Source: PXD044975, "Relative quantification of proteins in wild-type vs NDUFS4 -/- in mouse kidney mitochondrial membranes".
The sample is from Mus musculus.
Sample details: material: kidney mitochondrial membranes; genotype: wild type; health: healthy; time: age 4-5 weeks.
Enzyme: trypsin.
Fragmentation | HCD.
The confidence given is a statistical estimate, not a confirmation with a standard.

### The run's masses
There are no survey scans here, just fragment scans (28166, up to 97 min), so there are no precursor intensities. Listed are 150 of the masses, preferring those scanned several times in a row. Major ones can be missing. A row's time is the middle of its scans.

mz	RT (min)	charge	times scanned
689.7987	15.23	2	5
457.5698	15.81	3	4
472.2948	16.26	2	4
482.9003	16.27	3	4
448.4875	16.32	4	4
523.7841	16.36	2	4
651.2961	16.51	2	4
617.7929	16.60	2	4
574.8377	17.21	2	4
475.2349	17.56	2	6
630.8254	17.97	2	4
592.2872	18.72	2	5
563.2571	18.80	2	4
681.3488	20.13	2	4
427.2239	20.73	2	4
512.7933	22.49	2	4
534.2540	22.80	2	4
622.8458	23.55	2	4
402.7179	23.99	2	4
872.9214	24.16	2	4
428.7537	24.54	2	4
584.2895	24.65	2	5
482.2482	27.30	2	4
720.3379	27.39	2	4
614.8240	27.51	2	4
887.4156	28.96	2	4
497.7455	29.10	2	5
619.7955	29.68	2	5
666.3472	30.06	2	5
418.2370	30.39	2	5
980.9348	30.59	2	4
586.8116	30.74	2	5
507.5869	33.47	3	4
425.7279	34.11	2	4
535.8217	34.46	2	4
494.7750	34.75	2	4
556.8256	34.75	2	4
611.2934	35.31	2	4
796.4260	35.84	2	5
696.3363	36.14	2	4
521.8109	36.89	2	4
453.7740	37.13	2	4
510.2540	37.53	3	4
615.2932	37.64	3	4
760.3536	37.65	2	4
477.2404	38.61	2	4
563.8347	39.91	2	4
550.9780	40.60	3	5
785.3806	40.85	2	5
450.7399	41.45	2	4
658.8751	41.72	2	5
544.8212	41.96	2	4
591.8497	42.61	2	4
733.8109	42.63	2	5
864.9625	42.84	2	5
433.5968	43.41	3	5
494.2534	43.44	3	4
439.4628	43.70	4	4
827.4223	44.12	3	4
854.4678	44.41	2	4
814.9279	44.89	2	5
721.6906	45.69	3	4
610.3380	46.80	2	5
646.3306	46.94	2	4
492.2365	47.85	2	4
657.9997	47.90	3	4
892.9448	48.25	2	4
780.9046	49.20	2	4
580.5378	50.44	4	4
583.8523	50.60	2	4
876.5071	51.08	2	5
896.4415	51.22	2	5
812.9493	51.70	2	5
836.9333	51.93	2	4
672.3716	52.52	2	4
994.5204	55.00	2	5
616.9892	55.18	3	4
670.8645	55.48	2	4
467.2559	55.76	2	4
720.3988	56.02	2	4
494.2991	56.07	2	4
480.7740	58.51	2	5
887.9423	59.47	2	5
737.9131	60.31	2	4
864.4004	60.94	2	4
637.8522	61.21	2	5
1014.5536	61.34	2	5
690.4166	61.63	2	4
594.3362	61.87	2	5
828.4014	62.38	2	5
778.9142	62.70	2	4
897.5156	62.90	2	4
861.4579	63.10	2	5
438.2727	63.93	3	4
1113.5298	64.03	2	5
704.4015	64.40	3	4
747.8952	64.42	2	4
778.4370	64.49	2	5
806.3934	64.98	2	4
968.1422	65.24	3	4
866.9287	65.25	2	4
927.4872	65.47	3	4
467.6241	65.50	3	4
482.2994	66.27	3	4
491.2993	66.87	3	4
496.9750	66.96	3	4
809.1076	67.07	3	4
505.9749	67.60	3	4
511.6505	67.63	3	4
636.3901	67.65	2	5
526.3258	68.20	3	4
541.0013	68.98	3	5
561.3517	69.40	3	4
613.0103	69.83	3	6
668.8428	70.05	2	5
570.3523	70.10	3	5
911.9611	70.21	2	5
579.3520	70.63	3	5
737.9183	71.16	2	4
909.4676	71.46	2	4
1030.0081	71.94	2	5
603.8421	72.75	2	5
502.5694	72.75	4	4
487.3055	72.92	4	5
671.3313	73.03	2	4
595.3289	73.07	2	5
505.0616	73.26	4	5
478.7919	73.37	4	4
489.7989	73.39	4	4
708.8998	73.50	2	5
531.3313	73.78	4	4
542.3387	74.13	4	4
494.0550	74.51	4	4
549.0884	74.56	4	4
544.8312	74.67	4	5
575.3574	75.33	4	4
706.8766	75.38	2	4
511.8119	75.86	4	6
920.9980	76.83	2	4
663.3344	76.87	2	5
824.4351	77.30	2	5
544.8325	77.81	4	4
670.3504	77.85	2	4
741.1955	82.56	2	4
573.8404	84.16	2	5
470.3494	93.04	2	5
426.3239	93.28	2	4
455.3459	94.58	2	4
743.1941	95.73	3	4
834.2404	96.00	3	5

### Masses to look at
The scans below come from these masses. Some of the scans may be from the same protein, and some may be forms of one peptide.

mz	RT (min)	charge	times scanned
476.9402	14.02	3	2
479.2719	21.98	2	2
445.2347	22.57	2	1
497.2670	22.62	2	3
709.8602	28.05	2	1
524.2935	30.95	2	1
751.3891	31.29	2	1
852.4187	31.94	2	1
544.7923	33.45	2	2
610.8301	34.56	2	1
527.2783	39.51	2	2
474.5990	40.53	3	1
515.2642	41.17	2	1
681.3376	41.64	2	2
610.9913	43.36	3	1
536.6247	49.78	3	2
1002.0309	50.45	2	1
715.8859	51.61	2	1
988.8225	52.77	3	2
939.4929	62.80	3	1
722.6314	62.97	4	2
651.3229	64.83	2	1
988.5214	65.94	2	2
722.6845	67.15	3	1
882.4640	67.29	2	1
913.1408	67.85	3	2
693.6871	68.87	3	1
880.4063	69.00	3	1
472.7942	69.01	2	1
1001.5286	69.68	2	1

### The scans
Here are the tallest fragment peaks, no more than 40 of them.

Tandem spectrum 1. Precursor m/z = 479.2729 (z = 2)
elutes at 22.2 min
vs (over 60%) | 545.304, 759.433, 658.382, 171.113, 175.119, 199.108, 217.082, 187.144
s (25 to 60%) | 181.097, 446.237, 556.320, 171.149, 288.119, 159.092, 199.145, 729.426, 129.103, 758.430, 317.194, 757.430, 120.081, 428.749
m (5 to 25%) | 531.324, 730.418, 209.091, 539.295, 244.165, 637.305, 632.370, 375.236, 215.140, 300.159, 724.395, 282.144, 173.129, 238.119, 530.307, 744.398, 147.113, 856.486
Fragment assignments: 175.12 -> y1, 317.19 -> y3, 446.24 -> y4, 545.30 -> y5, 658.38 -> y6, 759.43 -> y7, 856.49 -> y8, 428.75 -> y8(2+), 199.11 -> b2, 300.16 -> b3, 181.10 -> b2-18, 282.14 -> b3-18, 171.11 -> a2, 187.14 -> int TL-28, 215.14 -> int TL
First choice: TPTLVEAAR
Confidence: confident, 99%
Protein: Albumin (Alb, P07724)

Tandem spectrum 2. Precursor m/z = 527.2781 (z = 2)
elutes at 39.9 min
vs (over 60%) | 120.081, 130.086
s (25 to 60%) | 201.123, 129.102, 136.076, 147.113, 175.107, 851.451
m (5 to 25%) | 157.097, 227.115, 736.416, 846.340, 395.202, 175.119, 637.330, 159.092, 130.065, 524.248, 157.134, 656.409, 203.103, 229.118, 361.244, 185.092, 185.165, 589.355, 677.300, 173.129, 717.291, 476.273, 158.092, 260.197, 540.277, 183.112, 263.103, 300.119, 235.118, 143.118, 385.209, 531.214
Fragment assignments: 147.11 -> y1, 260.20 -> y2, 361.24 -> y3, 476.27 -> y4, 589.36 -> y5, 851.45 -> y7, 203.10 -> b2, 129.10 -> y1-18, 130.09 -> y1-17, 185.09 -> b2-18, 300.12 -> b3-18, 175.11 -> a2, 201.12 -> int LD-28, 229.12 -> int LD, 263.10 -> int DF, 120.08 -> Imm-F
First choice: TTDFLDTIK
Confidence: confident, 99%
Protein: Isocitrate dehydrogenase [NADP], mitochondrial (Idh2, P54071)

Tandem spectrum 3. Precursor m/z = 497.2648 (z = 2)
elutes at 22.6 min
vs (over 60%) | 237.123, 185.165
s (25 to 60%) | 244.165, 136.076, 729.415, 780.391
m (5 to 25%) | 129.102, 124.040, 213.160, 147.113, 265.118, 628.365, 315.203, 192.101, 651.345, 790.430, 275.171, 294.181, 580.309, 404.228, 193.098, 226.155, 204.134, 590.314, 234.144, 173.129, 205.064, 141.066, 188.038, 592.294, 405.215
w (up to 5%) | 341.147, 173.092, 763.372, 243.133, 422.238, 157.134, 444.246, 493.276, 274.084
Fragment assignments: 147.11 -> y1, 244.17 -> y2, 315.20 -> y3, 444.25 -> y4, 628.37 -> y6, 729.42 -> y7, 265.12 -> b2, 129.10 -> y1-18, 226.16 -> y2-18, 237.12 -> a2, 173.09 -> int TA, 243.13 -> int IE, 136.08 -> Imm-Y
First choice: TYTAIEAPK
Confidence: confident, 99%
Protein: NADH dehydrogenase [ubiquinone] iron-sulfur protein 2, mitochondrial (Ndufs2, Q91WD5)

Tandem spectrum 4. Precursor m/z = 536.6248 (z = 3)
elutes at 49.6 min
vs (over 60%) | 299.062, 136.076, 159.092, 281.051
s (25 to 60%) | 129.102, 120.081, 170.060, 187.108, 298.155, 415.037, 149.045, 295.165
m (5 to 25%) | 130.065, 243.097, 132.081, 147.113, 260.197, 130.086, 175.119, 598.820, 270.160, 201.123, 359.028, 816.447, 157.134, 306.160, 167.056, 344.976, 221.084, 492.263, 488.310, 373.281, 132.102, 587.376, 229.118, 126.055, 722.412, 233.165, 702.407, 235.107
Fragment assignments: 147.11 -> y1, 260.20 -> y2, 373.28 -> y3, 488.31 -> y4, 587.38 -> y5, 702.41 -> y6, 816.45 -> y7, 598.82 -> y10(2+), 129.10 -> y1-18, 130.09 -> y1-17, 298.16 -> b2-17, 492.26 -> b4-17, 159.09 -> Imm-W
First choice: WKPPPWNDVDILK
Confidence: confident, 99%
Protein: NADH dehydrogenase [ubiquinone] iron-sulfur protein 2, mitochondrial (Ndufs2, Q91WD5)

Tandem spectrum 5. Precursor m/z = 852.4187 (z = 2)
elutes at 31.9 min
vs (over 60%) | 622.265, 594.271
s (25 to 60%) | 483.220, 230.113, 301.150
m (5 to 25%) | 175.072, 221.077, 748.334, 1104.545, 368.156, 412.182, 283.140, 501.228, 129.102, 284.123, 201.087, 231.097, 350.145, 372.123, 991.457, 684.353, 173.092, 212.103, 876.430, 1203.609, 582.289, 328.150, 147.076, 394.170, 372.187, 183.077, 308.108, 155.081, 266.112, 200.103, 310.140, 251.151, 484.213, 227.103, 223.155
Fragment assignments: 221.08 -> y2, 308.11 -> y3, 748.33 -> y7, 876.43 -> y8, 991.46 -> y9, 1104.55 -> y10, 1203.61 -> y11, 201.09 -> b2, 501.23 -> b5, 183.08 -> b2-18, 284.12 -> b3-18, 412.18 -> b4-18, 483.22 -> b5-18, 582.29 -> b6-18, 173.09 -> a2, 283.14 -> int ATQ-18, 301.15 -> int ATQ, 310.14 -> int PET-18, 328.15 -> int PET, 372.19 -> int ATQA
First choice: EATQAVLDKPETLSSD
Confidence: confident, 99%
Protein: Very long-chain specific acyl-CoA dehydrogenase, mitochondrial (Acadvl, P50544)

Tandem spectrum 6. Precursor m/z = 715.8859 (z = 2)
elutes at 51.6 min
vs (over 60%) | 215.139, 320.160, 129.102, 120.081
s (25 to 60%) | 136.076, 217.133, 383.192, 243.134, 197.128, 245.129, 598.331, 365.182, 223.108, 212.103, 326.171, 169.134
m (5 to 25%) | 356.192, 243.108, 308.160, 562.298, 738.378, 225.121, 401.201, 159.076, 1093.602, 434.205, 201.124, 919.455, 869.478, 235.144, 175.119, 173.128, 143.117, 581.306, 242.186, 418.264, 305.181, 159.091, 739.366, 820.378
Fragment assignments: 223.11 -> y2, 320.16 -> y3, 434.21 -> y4, 562.30 -> y5, 243.13 -> b2, 401.20 -> b4, 869.48 -> b9, 225.12 -> b2-18, 326.17 -> b3-18, 383.19 -> b4-18, 738.38 -> b8-18, 739.37 -> b8-17, 1093.60 -> b11-18, 215.14 -> a2, 159.08 -> int TG, 212.10 -> int NP, 217.13 -> int PF-28, 242.19 -> int LK, 243.11 -> int GNA, 245.13 -> int PF, 356.19 -> int LGNA, 120.08 -> Imm-F
First choice: ELTGLGNALKNPFG
Confidence: probable, 90%
Protein: Very long-chain specific acyl-CoA dehydrogenase, mitochondrial (Acadvl, P50544)

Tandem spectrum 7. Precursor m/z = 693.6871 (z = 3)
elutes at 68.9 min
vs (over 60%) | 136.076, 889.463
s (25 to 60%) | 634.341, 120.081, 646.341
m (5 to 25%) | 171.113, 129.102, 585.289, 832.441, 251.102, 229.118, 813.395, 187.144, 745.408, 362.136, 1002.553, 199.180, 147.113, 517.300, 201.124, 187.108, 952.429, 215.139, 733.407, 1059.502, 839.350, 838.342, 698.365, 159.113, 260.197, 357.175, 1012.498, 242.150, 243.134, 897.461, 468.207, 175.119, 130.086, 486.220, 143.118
Fragment assignments: 147.11 -> y1, 260.20 -> y2, 517.30 -> y4, 646.34 -> y5, 745.41 -> y6, 832.44 -> y7, 889.46 -> y8, 1002.55 -> y9, 171.11 -> b2, 242.15 -> b3, 357.18 -> b4, 486.22 -> b5, 585.29 -> b6, 698.37 -> b7, 813.40 -> b8, 129.10 -> y1-18, 130.09 -> y1-17, 468.21 -> b5-18, 1059.50 -> b10-18, 143.12 -> a2, 159.11 -> int SV-28, 187.11 -> int SV, 187.14 -> int TL-28, 201.12 -> int EV-28, 215.14 -> int TL, 229.12 -> int EV, 136.08 -> Imm-Y
First choice: LGADEVIDYTLGSVEEQLK
Confidence: confident, 99%
Protein: NAD(P)H oxidoreductase RTN4IP1, mitochondrial (Rtn4ip1, Q924D0)

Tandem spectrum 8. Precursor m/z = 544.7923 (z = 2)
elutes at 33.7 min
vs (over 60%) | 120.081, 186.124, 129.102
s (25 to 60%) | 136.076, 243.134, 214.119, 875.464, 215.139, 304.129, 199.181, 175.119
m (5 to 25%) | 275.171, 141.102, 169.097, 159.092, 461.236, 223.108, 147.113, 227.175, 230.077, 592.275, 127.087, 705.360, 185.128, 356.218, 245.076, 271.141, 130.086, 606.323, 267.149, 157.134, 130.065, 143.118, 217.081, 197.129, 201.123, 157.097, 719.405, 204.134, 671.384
Fragment assignments: 147.11 -> y1, 204.13 -> y2, 275.17 -> y3, 461.24 -> y5, 592.28 -> y6, 705.36 -> y7, 875.46 -> y9, 214.12 -> b2, 271.14 -> b3, 129.10 -> y1-18, 130.09 -> y1-17, 186.12 -> a2
First choice: NVGLLMGEAGK
Confidence: confident, 99%
Protein: Very long-chain specific acyl-CoA dehydrogenase, mitochondrial (Acadvl, P50544)

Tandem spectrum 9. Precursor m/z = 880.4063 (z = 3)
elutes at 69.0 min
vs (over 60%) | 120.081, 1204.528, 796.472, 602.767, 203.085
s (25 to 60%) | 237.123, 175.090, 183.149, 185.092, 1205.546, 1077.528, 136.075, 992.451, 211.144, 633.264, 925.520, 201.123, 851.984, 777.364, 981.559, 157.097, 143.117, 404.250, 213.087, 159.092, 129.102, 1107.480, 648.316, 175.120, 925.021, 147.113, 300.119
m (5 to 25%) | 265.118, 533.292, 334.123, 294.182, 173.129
Fragment assignments: 147.11 -> y1, 404.25 -> y4, 533.29 -> y5, 648.32 -> y6, 777.36 -> y7, 992.45 -> y9, 1107.48 -> y10, 1204.53 -> y11, 602.77 -> y11(2+), 203.09 -> b2, 334.12 -> b3, 129.10 -> y1-18, 175.09 -> a2, 157.10 -> int VG, 173.13 -> int LS-28, 185.09 -> int PS, 201.12 -> int LS, 213.09 -> int PD, 300.12 -> int SPD, 633.26 -> int PSWFD, 120.08 -> Imm-F, 159.09 -> Imm-W
First choice: MAMPSWFDIVGLSPDSQEDESGIK
Confidence: probable, 90%
Protein: Acyl-protein thioesterase 1 (Lypla1, P97823)

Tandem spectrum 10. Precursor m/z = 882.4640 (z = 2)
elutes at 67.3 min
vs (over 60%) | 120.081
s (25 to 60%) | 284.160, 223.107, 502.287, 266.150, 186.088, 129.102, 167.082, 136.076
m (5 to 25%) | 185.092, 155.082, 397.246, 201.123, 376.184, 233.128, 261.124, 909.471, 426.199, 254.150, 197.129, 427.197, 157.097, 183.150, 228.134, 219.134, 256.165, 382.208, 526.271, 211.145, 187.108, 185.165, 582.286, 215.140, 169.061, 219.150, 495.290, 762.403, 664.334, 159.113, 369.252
Fragment assignments: 219.13 -> y2, 502.29 -> y5, 762.40 -> y7, 909.47 -> y8, 186.09 -> b2, 201.12 -> y2-18, 169.06 -> b2-17, 382.21 -> b4-18, 495.29 -> b5-18, 266.15 -> int PSV-18, 284.16 -> int PSV, 397.25 -> int PSVL, 120.08 -> Imm-F, 136.08 -> Imm-Y
First choice: GQLTIDQVFPYPSVLS
Confidence: probable, 90%
Protein: Very long-chain specific acyl-CoA dehydrogenase, mitochondrial (Acadvl, P50544)

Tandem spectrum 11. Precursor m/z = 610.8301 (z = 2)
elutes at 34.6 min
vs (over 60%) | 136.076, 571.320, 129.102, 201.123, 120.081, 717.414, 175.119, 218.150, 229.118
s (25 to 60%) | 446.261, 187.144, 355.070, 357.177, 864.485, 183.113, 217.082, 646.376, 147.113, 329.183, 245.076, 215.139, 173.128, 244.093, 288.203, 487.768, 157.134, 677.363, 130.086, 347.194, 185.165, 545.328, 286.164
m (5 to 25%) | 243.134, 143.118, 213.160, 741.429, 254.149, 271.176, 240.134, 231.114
Fragment assignments: 147.11 -> y1, 218.15 -> y2, 347.19 -> y3, 446.26 -> y4, 545.33 -> y5, 646.38 -> y6, 717.41 -> y7, 864.49 -> y8, 229.12 -> b2, 357.18 -> b3, 129.10 -> y1-18, 130.09 -> y1-17, 487.77 -> y9-18(2+), 201.12 -> a2, 329.18 -> a3, 244.09 -> int DQ, 120.08 -> Imm-F
First choice: LDQFATVVEAK
Confidence: confident, 99%
Protein: Very long-chain specific acyl-CoA dehydrogenase, mitochondrial (Acadvl, P50544)

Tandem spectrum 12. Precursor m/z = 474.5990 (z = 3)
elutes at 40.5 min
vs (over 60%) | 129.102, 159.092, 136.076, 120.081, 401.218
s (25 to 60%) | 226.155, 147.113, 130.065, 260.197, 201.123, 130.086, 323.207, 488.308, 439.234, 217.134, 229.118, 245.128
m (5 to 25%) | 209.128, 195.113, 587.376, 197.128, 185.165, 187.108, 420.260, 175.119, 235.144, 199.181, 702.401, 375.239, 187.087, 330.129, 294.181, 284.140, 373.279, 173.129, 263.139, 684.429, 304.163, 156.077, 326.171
Against scan 4, the neutral mass is about 186.08 Da lighter. Shared peaks include that scan's y1, y2, y3, y4, y5 and y6.
Fragment assignments: 147.11 -> y1, 260.20 -> y2, 373.28 -> y3, 488.31 -> y4, 587.38 -> y5, 702.40 -> y6, 226.16 -> b2, 323.21 -> b3, 420.26 -> b4, 129.10 -> y1-18, 130.09 -> y1-17, 209.13 -> b2-17, 330.13 -> int DVD, 159.09 -> Imm-W
First choice: KPPPWNDVDILK
Confidence: confident, 99%
Protein: NADH dehydrogenase [ubiquinone] iron-sulfur protein 2, mitochondrial (Ndufs2, Q91WD5)

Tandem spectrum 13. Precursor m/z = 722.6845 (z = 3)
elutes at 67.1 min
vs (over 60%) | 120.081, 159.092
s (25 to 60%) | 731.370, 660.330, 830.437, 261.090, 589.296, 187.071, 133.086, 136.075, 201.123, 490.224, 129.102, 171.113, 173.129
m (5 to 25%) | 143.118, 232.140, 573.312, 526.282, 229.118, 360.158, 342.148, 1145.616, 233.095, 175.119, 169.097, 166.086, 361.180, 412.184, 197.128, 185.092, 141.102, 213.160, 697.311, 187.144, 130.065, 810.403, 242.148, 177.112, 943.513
Fragment assignments: 175.12 -> y1, 232.14 -> y2, 361.18 -> y3, 490.22 -> y4, 589.30 -> y5, 660.33 -> y6, 731.37 -> y7, 830.44 -> y8, 943.51 -> y9, 261.09 -> b2, 360.16 -> b3, 342.15 -> b3-18, 233.10 -> a2, 143.12 -> int VA-28, 171.11 -> int VA, 187.07 -> int AD, 201.12 -> int VE-28, 213.16 -> int VL, 229.12 -> int VE, 242.15 -> int VAA, 120.08 -> Imm-F
First choice: EMVLADDNFSTIVAAVEEGR
Confidence: confident, 99%
Protein: Sarcoplasmic/endoplasmic reticulum calcium ATPase 2 (Atp2a2, O55143) (or a close relative)

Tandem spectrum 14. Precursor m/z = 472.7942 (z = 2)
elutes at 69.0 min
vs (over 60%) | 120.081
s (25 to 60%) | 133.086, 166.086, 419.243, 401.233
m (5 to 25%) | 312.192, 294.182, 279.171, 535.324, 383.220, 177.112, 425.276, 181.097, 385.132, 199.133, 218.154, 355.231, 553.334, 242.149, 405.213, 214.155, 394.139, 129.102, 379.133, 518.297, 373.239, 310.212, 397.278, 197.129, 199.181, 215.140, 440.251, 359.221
Fragment assignments: 166.09 -> y1, 279.17 -> y2, 242.15 -> b2, 440.25 -> b4, 553.33 -> b5, 535.32 -> b5-18, 214.16 -> a2, 294.18 -> int LPT-18, 312.19 -> int LPT, 425.28 -> int LPTL, 120.08 -> Imm-F
First choice: QLPTLILF
Confidence: confident, 99%
Protein: Thioredoxin-related transmembrane protein 2 (Tmx2, Q9D710)

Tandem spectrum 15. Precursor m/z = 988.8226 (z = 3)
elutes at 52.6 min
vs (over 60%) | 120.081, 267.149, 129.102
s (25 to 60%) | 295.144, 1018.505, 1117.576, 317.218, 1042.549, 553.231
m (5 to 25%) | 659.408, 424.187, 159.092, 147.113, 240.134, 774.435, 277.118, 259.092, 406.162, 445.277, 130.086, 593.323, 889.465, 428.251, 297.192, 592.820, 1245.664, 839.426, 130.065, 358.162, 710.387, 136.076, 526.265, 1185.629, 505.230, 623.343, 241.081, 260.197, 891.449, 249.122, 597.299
Fragment assignments: 147.11 -> y1, 260.20 -> y2, 317.22 -> y3, 445.28 -> y4, 659.41 -> y6, 774.44 -> y7, 889.47 -> y8, 1018.51 -> y9, 1117.58 -> y10, 1245.66 -> y11, 623.34 -> y11(2+), 1042.55 -> y19(2+), 295.14 -> b2, 424.19 -> b3, 553.23 -> b4, 129.10 -> y1-18, 130.09 -> y1-17, 428.25 -> y4-17, 267.15 -> a2, 241.08 -> int EE-18, 249.12 -> int FE-28, 259.09 -> int EE, 277.12 -> int FE, 297.19 -> int PAK, 358.16 -> int EEV, 406.16 -> int FEE, 505.23 -> int FEEV, 526.27 -> int PAKND, 597.30 -> int PAKNDA, 120.08 -> Imm-F
First choice: FFEEVNDPAKNDALEKVEDDTLQGLK
Confidence: confident, 99%
Protein: Very long-chain specific acyl-CoA dehydrogenase, mitochondrial (Acadvl, P50544)

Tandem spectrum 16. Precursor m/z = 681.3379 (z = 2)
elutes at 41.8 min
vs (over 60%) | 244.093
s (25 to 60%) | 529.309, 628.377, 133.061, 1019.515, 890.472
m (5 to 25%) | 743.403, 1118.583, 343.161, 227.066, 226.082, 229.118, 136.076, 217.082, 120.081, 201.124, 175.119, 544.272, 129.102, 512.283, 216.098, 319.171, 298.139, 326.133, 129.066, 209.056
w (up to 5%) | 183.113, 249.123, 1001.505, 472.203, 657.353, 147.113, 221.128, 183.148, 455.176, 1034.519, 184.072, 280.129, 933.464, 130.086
Fragment assignments: 175.12 -> y1, 319.17 -> y3, 529.31 -> y5, 628.38 -> y6, 743.40 -> y7, 890.47 -> y8, 1019.52 -> y9, 1118.58 -> y10, 244.09 -> b2, 343.16 -> b3, 472.20 -> b4, 512.28 -> y5-17, 1001.51 -> y9-18, 226.08 -> b2-18, 227.07 -> b2-17, 326.13 -> b3-17, 455.18 -> b4-17, 216.10 -> a2, 201.12 -> int VE-28, 229.12 -> int VE, 120.08 -> Imm-F
First choice: DQVEFDVPIGSR
Confidence: confident, 99%
Protein: NADH dehydrogenase [ubiquinone] iron-sulfur protein 2, mitochondrial (Ndufs2, Q91WD5)

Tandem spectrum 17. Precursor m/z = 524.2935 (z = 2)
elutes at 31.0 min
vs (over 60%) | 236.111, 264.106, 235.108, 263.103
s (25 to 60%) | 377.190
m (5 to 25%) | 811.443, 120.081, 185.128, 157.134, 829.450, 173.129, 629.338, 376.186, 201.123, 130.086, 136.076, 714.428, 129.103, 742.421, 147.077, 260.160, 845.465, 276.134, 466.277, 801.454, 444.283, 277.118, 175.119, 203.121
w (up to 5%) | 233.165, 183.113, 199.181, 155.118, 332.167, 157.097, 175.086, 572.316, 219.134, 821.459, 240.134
Fragment assignments: 219.13 -> y2, 572.32 -> b6, 629.34 -> b7, 742.42 -> b8, 829.45 -> b9, 201.12 -> y2-18, 811.44 -> b9-18, 714.43 -> a8, 801.45 -> a9
First choice: RTGIGSGLSLS
Confidence: likely, 80%
Protein: Very long-chain specific acyl-CoA dehydrogenase, mitochondrial (Acadvl, P50544), if the peptide is right

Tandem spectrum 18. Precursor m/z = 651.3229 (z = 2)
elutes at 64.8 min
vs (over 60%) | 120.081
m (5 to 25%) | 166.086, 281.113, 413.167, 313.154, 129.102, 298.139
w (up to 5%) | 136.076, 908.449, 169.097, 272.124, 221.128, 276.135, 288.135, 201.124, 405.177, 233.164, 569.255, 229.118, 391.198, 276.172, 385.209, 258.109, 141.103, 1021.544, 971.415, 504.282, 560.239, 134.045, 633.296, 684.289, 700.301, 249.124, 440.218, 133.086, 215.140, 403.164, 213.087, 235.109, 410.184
Fragment assignments: 134.05 -> y1, 281.11 -> y2, 276.17 -> b2, 391.20 -> b3, 504.28 -> b4, 908.45 -> b7, 1021.54 -> b8, 201.12 -> int DI-28, 229.12 -> int DI, 258.11 -> int QE, 276.14 -> int FQ, 405.18 -> int FQE, 120.08 -> Imm-F
First choice: FKDIFQEIFD
Confidence: likely, 75%
Protein: Isocitrate dehydrogenase [NADP], mitochondrial (Idh2, P54071), if the peptide is right

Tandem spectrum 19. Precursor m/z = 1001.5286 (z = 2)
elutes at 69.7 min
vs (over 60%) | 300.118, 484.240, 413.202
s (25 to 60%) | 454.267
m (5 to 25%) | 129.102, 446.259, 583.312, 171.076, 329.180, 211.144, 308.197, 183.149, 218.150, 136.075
Fragment assignments: 218.15 -> y2, 446.26 -> y4, 171.08 -> b2, 300.12 -> b3, 413.20 -> b4, 484.24 -> b5, 583.31 -> b6, 129.10 -> y1-18, 329.18 -> y3-18
First choice: (+26)-SGELAVQALDQFATVVEAK
Confidence: possible, 40%
Protein: Very long-chain specific acyl-CoA dehydrogenase, mitochondrial (Acadvl, P50544), if the peptide is right

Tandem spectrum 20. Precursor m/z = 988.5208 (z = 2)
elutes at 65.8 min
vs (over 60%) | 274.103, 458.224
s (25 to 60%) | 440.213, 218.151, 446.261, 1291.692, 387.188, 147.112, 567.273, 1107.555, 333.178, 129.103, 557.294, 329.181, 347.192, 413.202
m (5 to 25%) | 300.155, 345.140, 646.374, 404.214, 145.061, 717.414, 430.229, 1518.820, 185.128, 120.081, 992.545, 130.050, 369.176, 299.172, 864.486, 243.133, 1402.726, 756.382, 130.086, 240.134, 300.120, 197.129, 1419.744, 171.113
Against scan 11, the neutral mass is about 755.38 Da heavier. The peaks in common include that scan's y1, y2, y3, y4, y6, y7 and y8.
Fragment assignments: 147.11 -> y1, 218.15 -> y2, 347.19 -> y3, 446.26 -> y4, 646.37 -> y6, 717.41 -> y7, 864.49 -> y8, 992.55 -> y9, 1107.56 -> y10, 1291.69 -> y12, 1419.74 -> y13, 1518.82 -> y14, 145.06 -> b2, 274.10 -> b3, 387.19 -> b4, 458.22 -> b5, 557.29 -> b6, 756.38 -> b8, 129.10 -> y1-18, 130.09 -> y1-17, 329.18 -> y3-18, 1402.73 -> y13-17, 369.18 -> b4-18, 440.21 -> b5-18, 430.23 -> a5, 171.11 -> int AV, 185.13 -> int LA, 243.13 -> int EL, 299.17 -> int AVQ, 300.16 -> int GEL, 120.08 -> Imm-F
First choice: SGELAVQALDQFATVVEAK
Confidence: confident, 99%
Protein: Very long-chain specific acyl-CoA dehydrogenase, mitochondrial (Acadvl, P50544)

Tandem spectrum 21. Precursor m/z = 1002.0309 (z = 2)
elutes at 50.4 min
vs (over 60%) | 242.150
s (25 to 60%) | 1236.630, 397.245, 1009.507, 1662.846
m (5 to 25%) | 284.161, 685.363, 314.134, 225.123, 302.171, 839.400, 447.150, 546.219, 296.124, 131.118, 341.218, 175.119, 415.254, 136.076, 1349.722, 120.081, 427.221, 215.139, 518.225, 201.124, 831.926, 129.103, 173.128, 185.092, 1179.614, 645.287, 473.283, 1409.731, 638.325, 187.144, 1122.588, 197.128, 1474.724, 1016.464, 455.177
Fragment assignments: 175.12 -> y1, 638.33 -> y5, 839.40 -> y7, 1009.51 -> y9, 1122.59 -> y10, 1179.61 -> y11, 1236.63 -> y12, 1349.72 -> y13, 1662.85 -> y16, 831.93 -> y16(2+), 242.15 -> b2, 341.22 -> b3, 225.12 -> b2-17, 173.13 -> int LS-28, 185.09 -> int PS, 197.13 -> int VP, 201.12 -> int LS, 284.16 -> int VPS, 296.12 -> int PSE-18, 314.13 -> int PSE, 427.22 -> int PSEL, 136.08 -> Imm-Y
First choice: LQVPSELGGLGLSNTQYAR
Confidence: confident, 99%
Protein: Very long-chain specific acyl-CoA dehydrogenase, mitochondrial (Acadvl, P50544)

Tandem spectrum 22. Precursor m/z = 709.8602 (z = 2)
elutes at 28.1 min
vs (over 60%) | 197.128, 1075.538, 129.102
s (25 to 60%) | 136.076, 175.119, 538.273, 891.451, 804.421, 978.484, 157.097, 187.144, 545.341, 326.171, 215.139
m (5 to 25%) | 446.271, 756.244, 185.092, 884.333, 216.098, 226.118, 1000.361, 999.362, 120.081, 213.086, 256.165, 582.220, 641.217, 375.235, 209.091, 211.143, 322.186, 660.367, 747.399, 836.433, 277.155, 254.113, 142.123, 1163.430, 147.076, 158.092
Fragment assignments: 175.12 -> y1, 375.24 -> y3, 446.27 -> y4, 545.34 -> y5, 660.37 -> y6, 747.40 -> y7, 804.42 -> y8, 891.45 -> y9, 978.48 -> y10, 1075.54 -> y11, 538.27 -> y11(2+), 215.14 -> b2, 158.09 -> y1-17, 197.13 -> b2-18, 326.17 -> b3-18, 187.14 -> a2, 157.10 -> int PS-28, 185.09 -> int PS
First choice: LTEPSSGSDVASIR
Confidence: confident, 99%
Protein: Very long-chain specific acyl-CoA dehydrogenase, mitochondrial (Acadvl, P50544)

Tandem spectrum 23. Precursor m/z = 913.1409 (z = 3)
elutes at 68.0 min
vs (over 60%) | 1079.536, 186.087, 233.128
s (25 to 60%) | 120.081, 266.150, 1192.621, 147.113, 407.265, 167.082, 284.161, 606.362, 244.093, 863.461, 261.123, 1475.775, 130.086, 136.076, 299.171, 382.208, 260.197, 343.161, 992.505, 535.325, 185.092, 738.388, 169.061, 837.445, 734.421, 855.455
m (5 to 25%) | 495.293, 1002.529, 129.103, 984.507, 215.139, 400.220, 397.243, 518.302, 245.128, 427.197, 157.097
Compared with scan 10, this peptide measures about 973.49 Da heavier. The peaks in common include that scan's b2. Shifted by that mass: that scan's y2 to 1192.62 (y10 here), y5 to 1475.78 (y13 here).
Fragment assignments: 147.11 -> y1, 260.20 -> y2, 407.27 -> y3, 535.33 -> y4, 606.36 -> y5, 734.42 -> y6, 863.46 -> y7, 992.51 -> y8, 1079.54 -> y9, 1192.62 -> y10, 1475.78 -> y13, 738.39 -> y13(2+), 186.09 -> b2, 299.17 -> b3, 400.22 -> b4, 855.46 -> b8, 1002.53 -> b9, 129.10 -> y1-18, 130.09 -> y1-17, 518.30 -> y4-17, 169.06 -> b2-17, 382.21 -> b4-18, 495.29 -> b5-18, 837.45 -> b8-18, 984.51 -> b9-18, 157.10 -> int PS-28, 167.08 -> int PS-18, 185.09 -> int PS, 215.14 -> int LT, 233.13 -> int PY-28, 244.09 -> int DQ, 245.13 -> int FP, 261.12 -> int PY, 266.15 -> int PSV-18, 284.16 -> int PSV, 343.16 -> int DQV, 397.24 -> int PSVL, 120.08 -> Imm-F, 136.08 -> Imm-Y
First choice: GQLTIDQVFPYPSVLSEEQAQFLK
Confidence: confident, 99%
Protein: Very long-chain specific acyl-CoA dehydrogenase, mitochondrial (Acadvl, P50544)

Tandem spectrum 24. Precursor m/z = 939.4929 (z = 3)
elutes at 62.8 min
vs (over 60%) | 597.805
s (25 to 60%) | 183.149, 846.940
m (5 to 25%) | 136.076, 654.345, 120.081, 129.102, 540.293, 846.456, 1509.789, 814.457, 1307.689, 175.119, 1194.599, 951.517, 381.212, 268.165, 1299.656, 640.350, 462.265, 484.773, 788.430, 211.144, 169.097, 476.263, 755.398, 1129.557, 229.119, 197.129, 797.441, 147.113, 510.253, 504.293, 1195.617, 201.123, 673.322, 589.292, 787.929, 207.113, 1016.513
Fragment assignments: 147.11 -> y1, 381.21 -> y3, 510.25 -> y4, 673.32 -> y5, 1129.56 -> y9, 1299.66 -> y11, 1509.79 -> y13, 755.40 -> y13(2+), 504.29 -> b4, 814.46 -> b8, 951.52 -> b9, 476.26 -> b9(2+), 540.29 -> b10(2+), 1194.60 -> b11, 597.81 -> b11(2+), 1307.69 -> b12, 654.35 -> b12(2+), 787.93 -> b15(2+), 129.10 -> y1-18, 640.35 -> b6-18, 797.44 -> b8-17, 589.29 -> b11-17(2+), 207.11 -> a2, 183.15 -> int LP-28, 201.12 -> int DL-28, 211.14 -> int LP, 229.12 -> int DL, 268.17 -> int PLG, 120.08 -> Imm-F, 136.08 -> Imm-Y, 788.43 -> b15(2+) iso1
First choice: AYIRPGGVHQDLPLGLLDDIYEFSK
Confidence: confident, 99%
Protein: NADH dehydrogenase [ubiquinone] iron-sulfur protein 2, mitochondrial (Ndufs2, Q91WD5)

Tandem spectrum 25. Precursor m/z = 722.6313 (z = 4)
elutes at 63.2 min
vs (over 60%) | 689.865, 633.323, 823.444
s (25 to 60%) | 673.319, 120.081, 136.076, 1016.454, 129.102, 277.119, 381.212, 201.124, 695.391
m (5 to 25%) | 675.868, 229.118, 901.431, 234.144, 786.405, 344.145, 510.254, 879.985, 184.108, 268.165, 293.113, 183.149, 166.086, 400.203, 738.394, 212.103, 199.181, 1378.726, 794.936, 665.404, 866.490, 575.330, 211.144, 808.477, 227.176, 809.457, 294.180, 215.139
Compared with scan 24, the neutral mass is about 71.04 Da heavier. Recurring here: that scan's y3, y4 and y5. Shifted by that mass, divided by the ion's charge: that scan's b4 to 575.33 (b5 here), b11(2+) to 633.32 (b12(2+) here), b12 to 1378.73 (b13 here), b12(2+) to 689.87 (b13(2+) here), b15(2+) to 823.44 (b16(2+) here).
Fragment assignments: 234.14 -> y2, 381.21 -> y3, 510.25 -> y4, 673.32 -> y5, 786.41 -> y6, 901.43 -> y7, 1016.45 -> y8, 575.33 -> b5, 633.32 -> b12(2+), 1378.73 -> b13, 689.87 -> b13(2+), 738.39 -> b14(2+), 794.94 -> b15(2+), 823.44 -> b16(2+), 879.99 -> b17(2+), 129.10 -> y1-18, 183.15 -> int LP-28, 199.18 -> int LL-28, 201.12 -> int DL-28, 211.14 -> int LP, 212.10 -> int PGG, 227.18 -> int LL, 229.12 -> int DL, 268.17 -> int PLG, 277.12 -> int EF, 293.11 -> int YE, 344.15 -> int LDD, 120.08 -> Imm-F, 136.08 -> Imm-Y
First choice: AAYIRPGGVHQDLPLGLLDDIYEFSK
Confidence: confident, 99%
Protein: NADH dehydrogenase [ubiquinone] iron-sulfur protein 2, mitochondrial (Ndufs2, Q91WD5)

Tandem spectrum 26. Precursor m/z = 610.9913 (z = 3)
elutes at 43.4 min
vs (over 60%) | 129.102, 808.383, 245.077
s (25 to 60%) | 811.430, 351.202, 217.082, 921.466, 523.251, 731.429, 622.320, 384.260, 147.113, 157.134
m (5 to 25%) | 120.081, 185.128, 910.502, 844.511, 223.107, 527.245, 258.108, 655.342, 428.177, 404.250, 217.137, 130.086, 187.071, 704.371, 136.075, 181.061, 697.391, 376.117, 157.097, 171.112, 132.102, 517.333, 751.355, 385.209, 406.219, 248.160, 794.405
Fragment assignments: 147.11 -> y1, 351.20 -> y3, 523.25 -> y5, 622.32 -> y6, 751.36 -> y7, 808.38 -> y8, 921.47 -> y9, 157.10 -> b2, 384.26 -> b4, 697.39 -> b7, 811.43 -> b8, 406.22 -> b8(2+), 910.50 -> b9, 130.09 -> y1-17, 794.41 -> b8-17, 129.10 -> a2, 171.11 -> int LG, 187.07 -> int GE, 217.08 -> int SE, 428.18 -> int PSEN, 527.25 -> int PSENV, 120.08 -> Imm-F
First choice: GVKVPSENVLGEVGDGFK
Confidence: confident, 99%
Protein: Very long-chain specific acyl-CoA dehydrogenase, mitochondrial (Acadvl, P50544)

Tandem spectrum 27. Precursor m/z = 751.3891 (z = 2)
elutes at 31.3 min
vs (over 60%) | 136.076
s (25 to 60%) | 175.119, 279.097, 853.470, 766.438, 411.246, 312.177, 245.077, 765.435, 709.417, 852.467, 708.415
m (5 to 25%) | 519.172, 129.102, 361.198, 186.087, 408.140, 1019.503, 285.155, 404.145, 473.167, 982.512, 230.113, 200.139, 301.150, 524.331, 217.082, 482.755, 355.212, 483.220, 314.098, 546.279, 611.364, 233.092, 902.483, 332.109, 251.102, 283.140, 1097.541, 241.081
Fragment assignments: 546.28 -> y5, 902.48 -> y8, 483.22 -> b5-18
First choice: EATQAVLDKPETLS
Confidence: possible, 60%
Protein: Very long-chain specific acyl-CoA dehydrogenase, mitochondrial (Acadvl, P50544), if the peptide is right

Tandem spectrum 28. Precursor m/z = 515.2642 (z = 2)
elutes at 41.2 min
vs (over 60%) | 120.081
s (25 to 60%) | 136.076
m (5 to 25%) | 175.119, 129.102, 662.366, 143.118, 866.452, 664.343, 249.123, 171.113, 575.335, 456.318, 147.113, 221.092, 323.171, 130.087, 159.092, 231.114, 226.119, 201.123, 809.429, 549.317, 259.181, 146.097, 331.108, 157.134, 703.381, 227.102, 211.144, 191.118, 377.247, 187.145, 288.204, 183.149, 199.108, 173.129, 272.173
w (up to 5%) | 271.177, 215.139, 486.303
Fragment assignments: 175.12 -> y1, 288.20 -> y2, 575.34 -> y5, 662.37 -> y6, 809.43 -> y7, 866.45 -> y8, 221.09 -> b2, 271.18 -> y2-17, 323.17 -> y6-17(2+), 120.08 -> Imm-F, 136.08 -> Imm-Y
First choice: YGFSGVMLR
Confidence: confident, 99%
Protein: NADH dehydrogenase [ubiquinone] iron-sulfur protein 2, mitochondrial (Ndufs2, Q91WD5)

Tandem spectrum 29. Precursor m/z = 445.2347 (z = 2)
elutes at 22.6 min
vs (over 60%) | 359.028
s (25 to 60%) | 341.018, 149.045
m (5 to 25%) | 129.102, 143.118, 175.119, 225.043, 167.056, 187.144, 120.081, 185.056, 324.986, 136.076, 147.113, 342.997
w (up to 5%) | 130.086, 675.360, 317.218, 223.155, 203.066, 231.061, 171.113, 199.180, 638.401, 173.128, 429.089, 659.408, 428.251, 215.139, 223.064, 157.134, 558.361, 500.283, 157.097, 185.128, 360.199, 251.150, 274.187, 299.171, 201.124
Relative to scan 15, this peptide measures about 2074.99 Da lighter. Recurring here: scan 15's y1, y3 and y6.
Fragment assignments: 147.11 -> y1, 317.22 -> y3, 558.36 -> y5, 659.41 -> y6, 231.06 -> b2, 129.10 -> y1-18, 130.09 -> y1-17, 428.25 -> y4-17, 203.07 -> a2
First choice: DDTLQGLK
Confidence: likely, 75%
Protein: Very long-chain specific acyl-CoA dehydrogenase, mitochondrial (Acadvl, P50544), if the peptide is right

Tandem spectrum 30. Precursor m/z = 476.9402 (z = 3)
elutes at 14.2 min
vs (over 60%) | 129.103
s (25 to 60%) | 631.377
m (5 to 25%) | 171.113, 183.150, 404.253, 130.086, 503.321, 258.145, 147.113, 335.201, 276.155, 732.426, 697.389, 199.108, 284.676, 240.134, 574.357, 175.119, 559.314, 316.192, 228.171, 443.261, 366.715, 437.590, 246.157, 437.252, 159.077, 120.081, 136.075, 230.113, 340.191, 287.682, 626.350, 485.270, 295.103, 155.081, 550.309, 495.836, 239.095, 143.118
Fragment assignments: 147.11 -> y1, 276.16 -> y2, 404.25 -> y3, 503.32 -> y4, 574.36 -> y5, 287.68 -> y5(2+), 631.38 -> y6, 316.19 -> y6(2+), 732.43 -> y7, 366.72 -> y7(2+), 559.31 -> y11(2+), 443.26 -> y13(3+), 199.11 -> b2, 626.35 -> b6, 697.39 -> b7, 129.10 -> y1-18, 130.09 -> y1-17, 258.15 -> y2-18, 550.31 -> y11-18(2+), 340.19 -> b7-18(2+), 171.11 -> a2, 159.08 -> int TG, 228.17 -> int VK, 230.11 -> int ATG
First choice: TPIKDAATGAVKEK
Confidence: confident, 99%
Protein: Very long-chain specific acyl-CoA dehydrogenase, mitochondrial (Acadvl, P50544)

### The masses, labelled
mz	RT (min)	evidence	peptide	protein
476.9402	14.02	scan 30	TPIKDAATGAVKEK	Acadvl
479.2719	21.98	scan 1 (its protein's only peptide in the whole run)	TPTLVEAAR	Alb (rests on one peptide)
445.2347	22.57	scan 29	DDTLQGLK (uncertain)	Acadvl, if the peptide is right
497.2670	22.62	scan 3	TYTAIEAPK	Ndufs2
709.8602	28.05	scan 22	LTEPSSGSDVASIR	Acadvl
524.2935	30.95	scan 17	RTGIGSGLSLS (uncertain)	Acadvl, if the peptide is right
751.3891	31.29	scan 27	EATQAVLDKPETLS (uncertain)	Acadvl, if the peptide is right
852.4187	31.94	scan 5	EATQAVLDKPETLSSD	Acadvl
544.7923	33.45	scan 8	NVGLLMGEAGK	Acadvl
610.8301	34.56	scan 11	LDQFATVVEAK	Acadvl
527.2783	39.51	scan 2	TTDFLDTIK	Idh2
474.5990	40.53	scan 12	KPPPWNDVDILK	Ndufs2
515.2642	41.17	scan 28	YGFSGVMLR	Ndufs2
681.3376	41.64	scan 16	DQVEFDVPIGSR	Ndufs2
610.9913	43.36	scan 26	GVKVPSENVLGEVGDGFK	Acadvl
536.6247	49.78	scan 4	WKPPPWNDVDILK	Ndufs2
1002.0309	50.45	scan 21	LQVPSELGGLGLSNTQYAR	Acadvl
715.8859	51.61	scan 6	ELTGLGNALKNPFG	Acadvl
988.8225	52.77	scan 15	FFEEVNDPAKNDALEKVEDDTLQGLK	Acadvl
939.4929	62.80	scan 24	AYIRPGGVHQDLPLGLLDDIYEFSK	Ndufs2
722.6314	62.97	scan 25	AAYIRPGGVHQDLPLGLLDDIYEFSK	Ndufs2
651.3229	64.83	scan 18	FKDIFQEIFD (uncertain)	Idh2, if the peptide is right
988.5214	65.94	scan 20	SGELAVQALDQFATVVEAK	Acadvl
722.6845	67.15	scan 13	EMVLADDNFSTIVAAVEEGR	Atp2a2 (or a close relative)
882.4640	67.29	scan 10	GQLTIDQVFPYPSVLS	Acadvl
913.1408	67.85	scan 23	GQLTIDQVFPYPSVLSEEQAQFLK	Acadvl
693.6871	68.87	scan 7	LGADEVIDYTLGSVEEQLK	Rtn4ip1
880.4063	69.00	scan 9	MAMPSWFDIVGLSPDSQEDESGIK	Lypla1
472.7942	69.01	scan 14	QLPTLILF	Tmx2
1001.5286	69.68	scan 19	(+26)-SGELAVQALDQFATVVEAK (only a guess)	Acadvl, if the peptide is right

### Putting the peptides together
- Scans 3, 4, 12, 16, 24, 25 and 28: 7 peptides of NADH dehydrogenase [ubiquinone] iron-sulfur protein 2, mitochondrial (Ndufs2, Q91WD5). These scans cover residues 61-73, 224-249, 286-294, 312-323 and 396-404 of its 463 residues.
- Scans 5, 6, 8, 10, 11, 15, 20, 21, 22, 23, 26 and 30: 12 peptides of Very long-chain specific acyl-CoA dehydrogenase, mitochondrial (Acadvl, P50544). These scans cover residues 44-59, 81-104, 113-138, 145-163, 217-230, 266-279, 315-332, 484-508 and 533-551 of its 656 residues. Scans 17, 19, 27 and 29 may belong here too.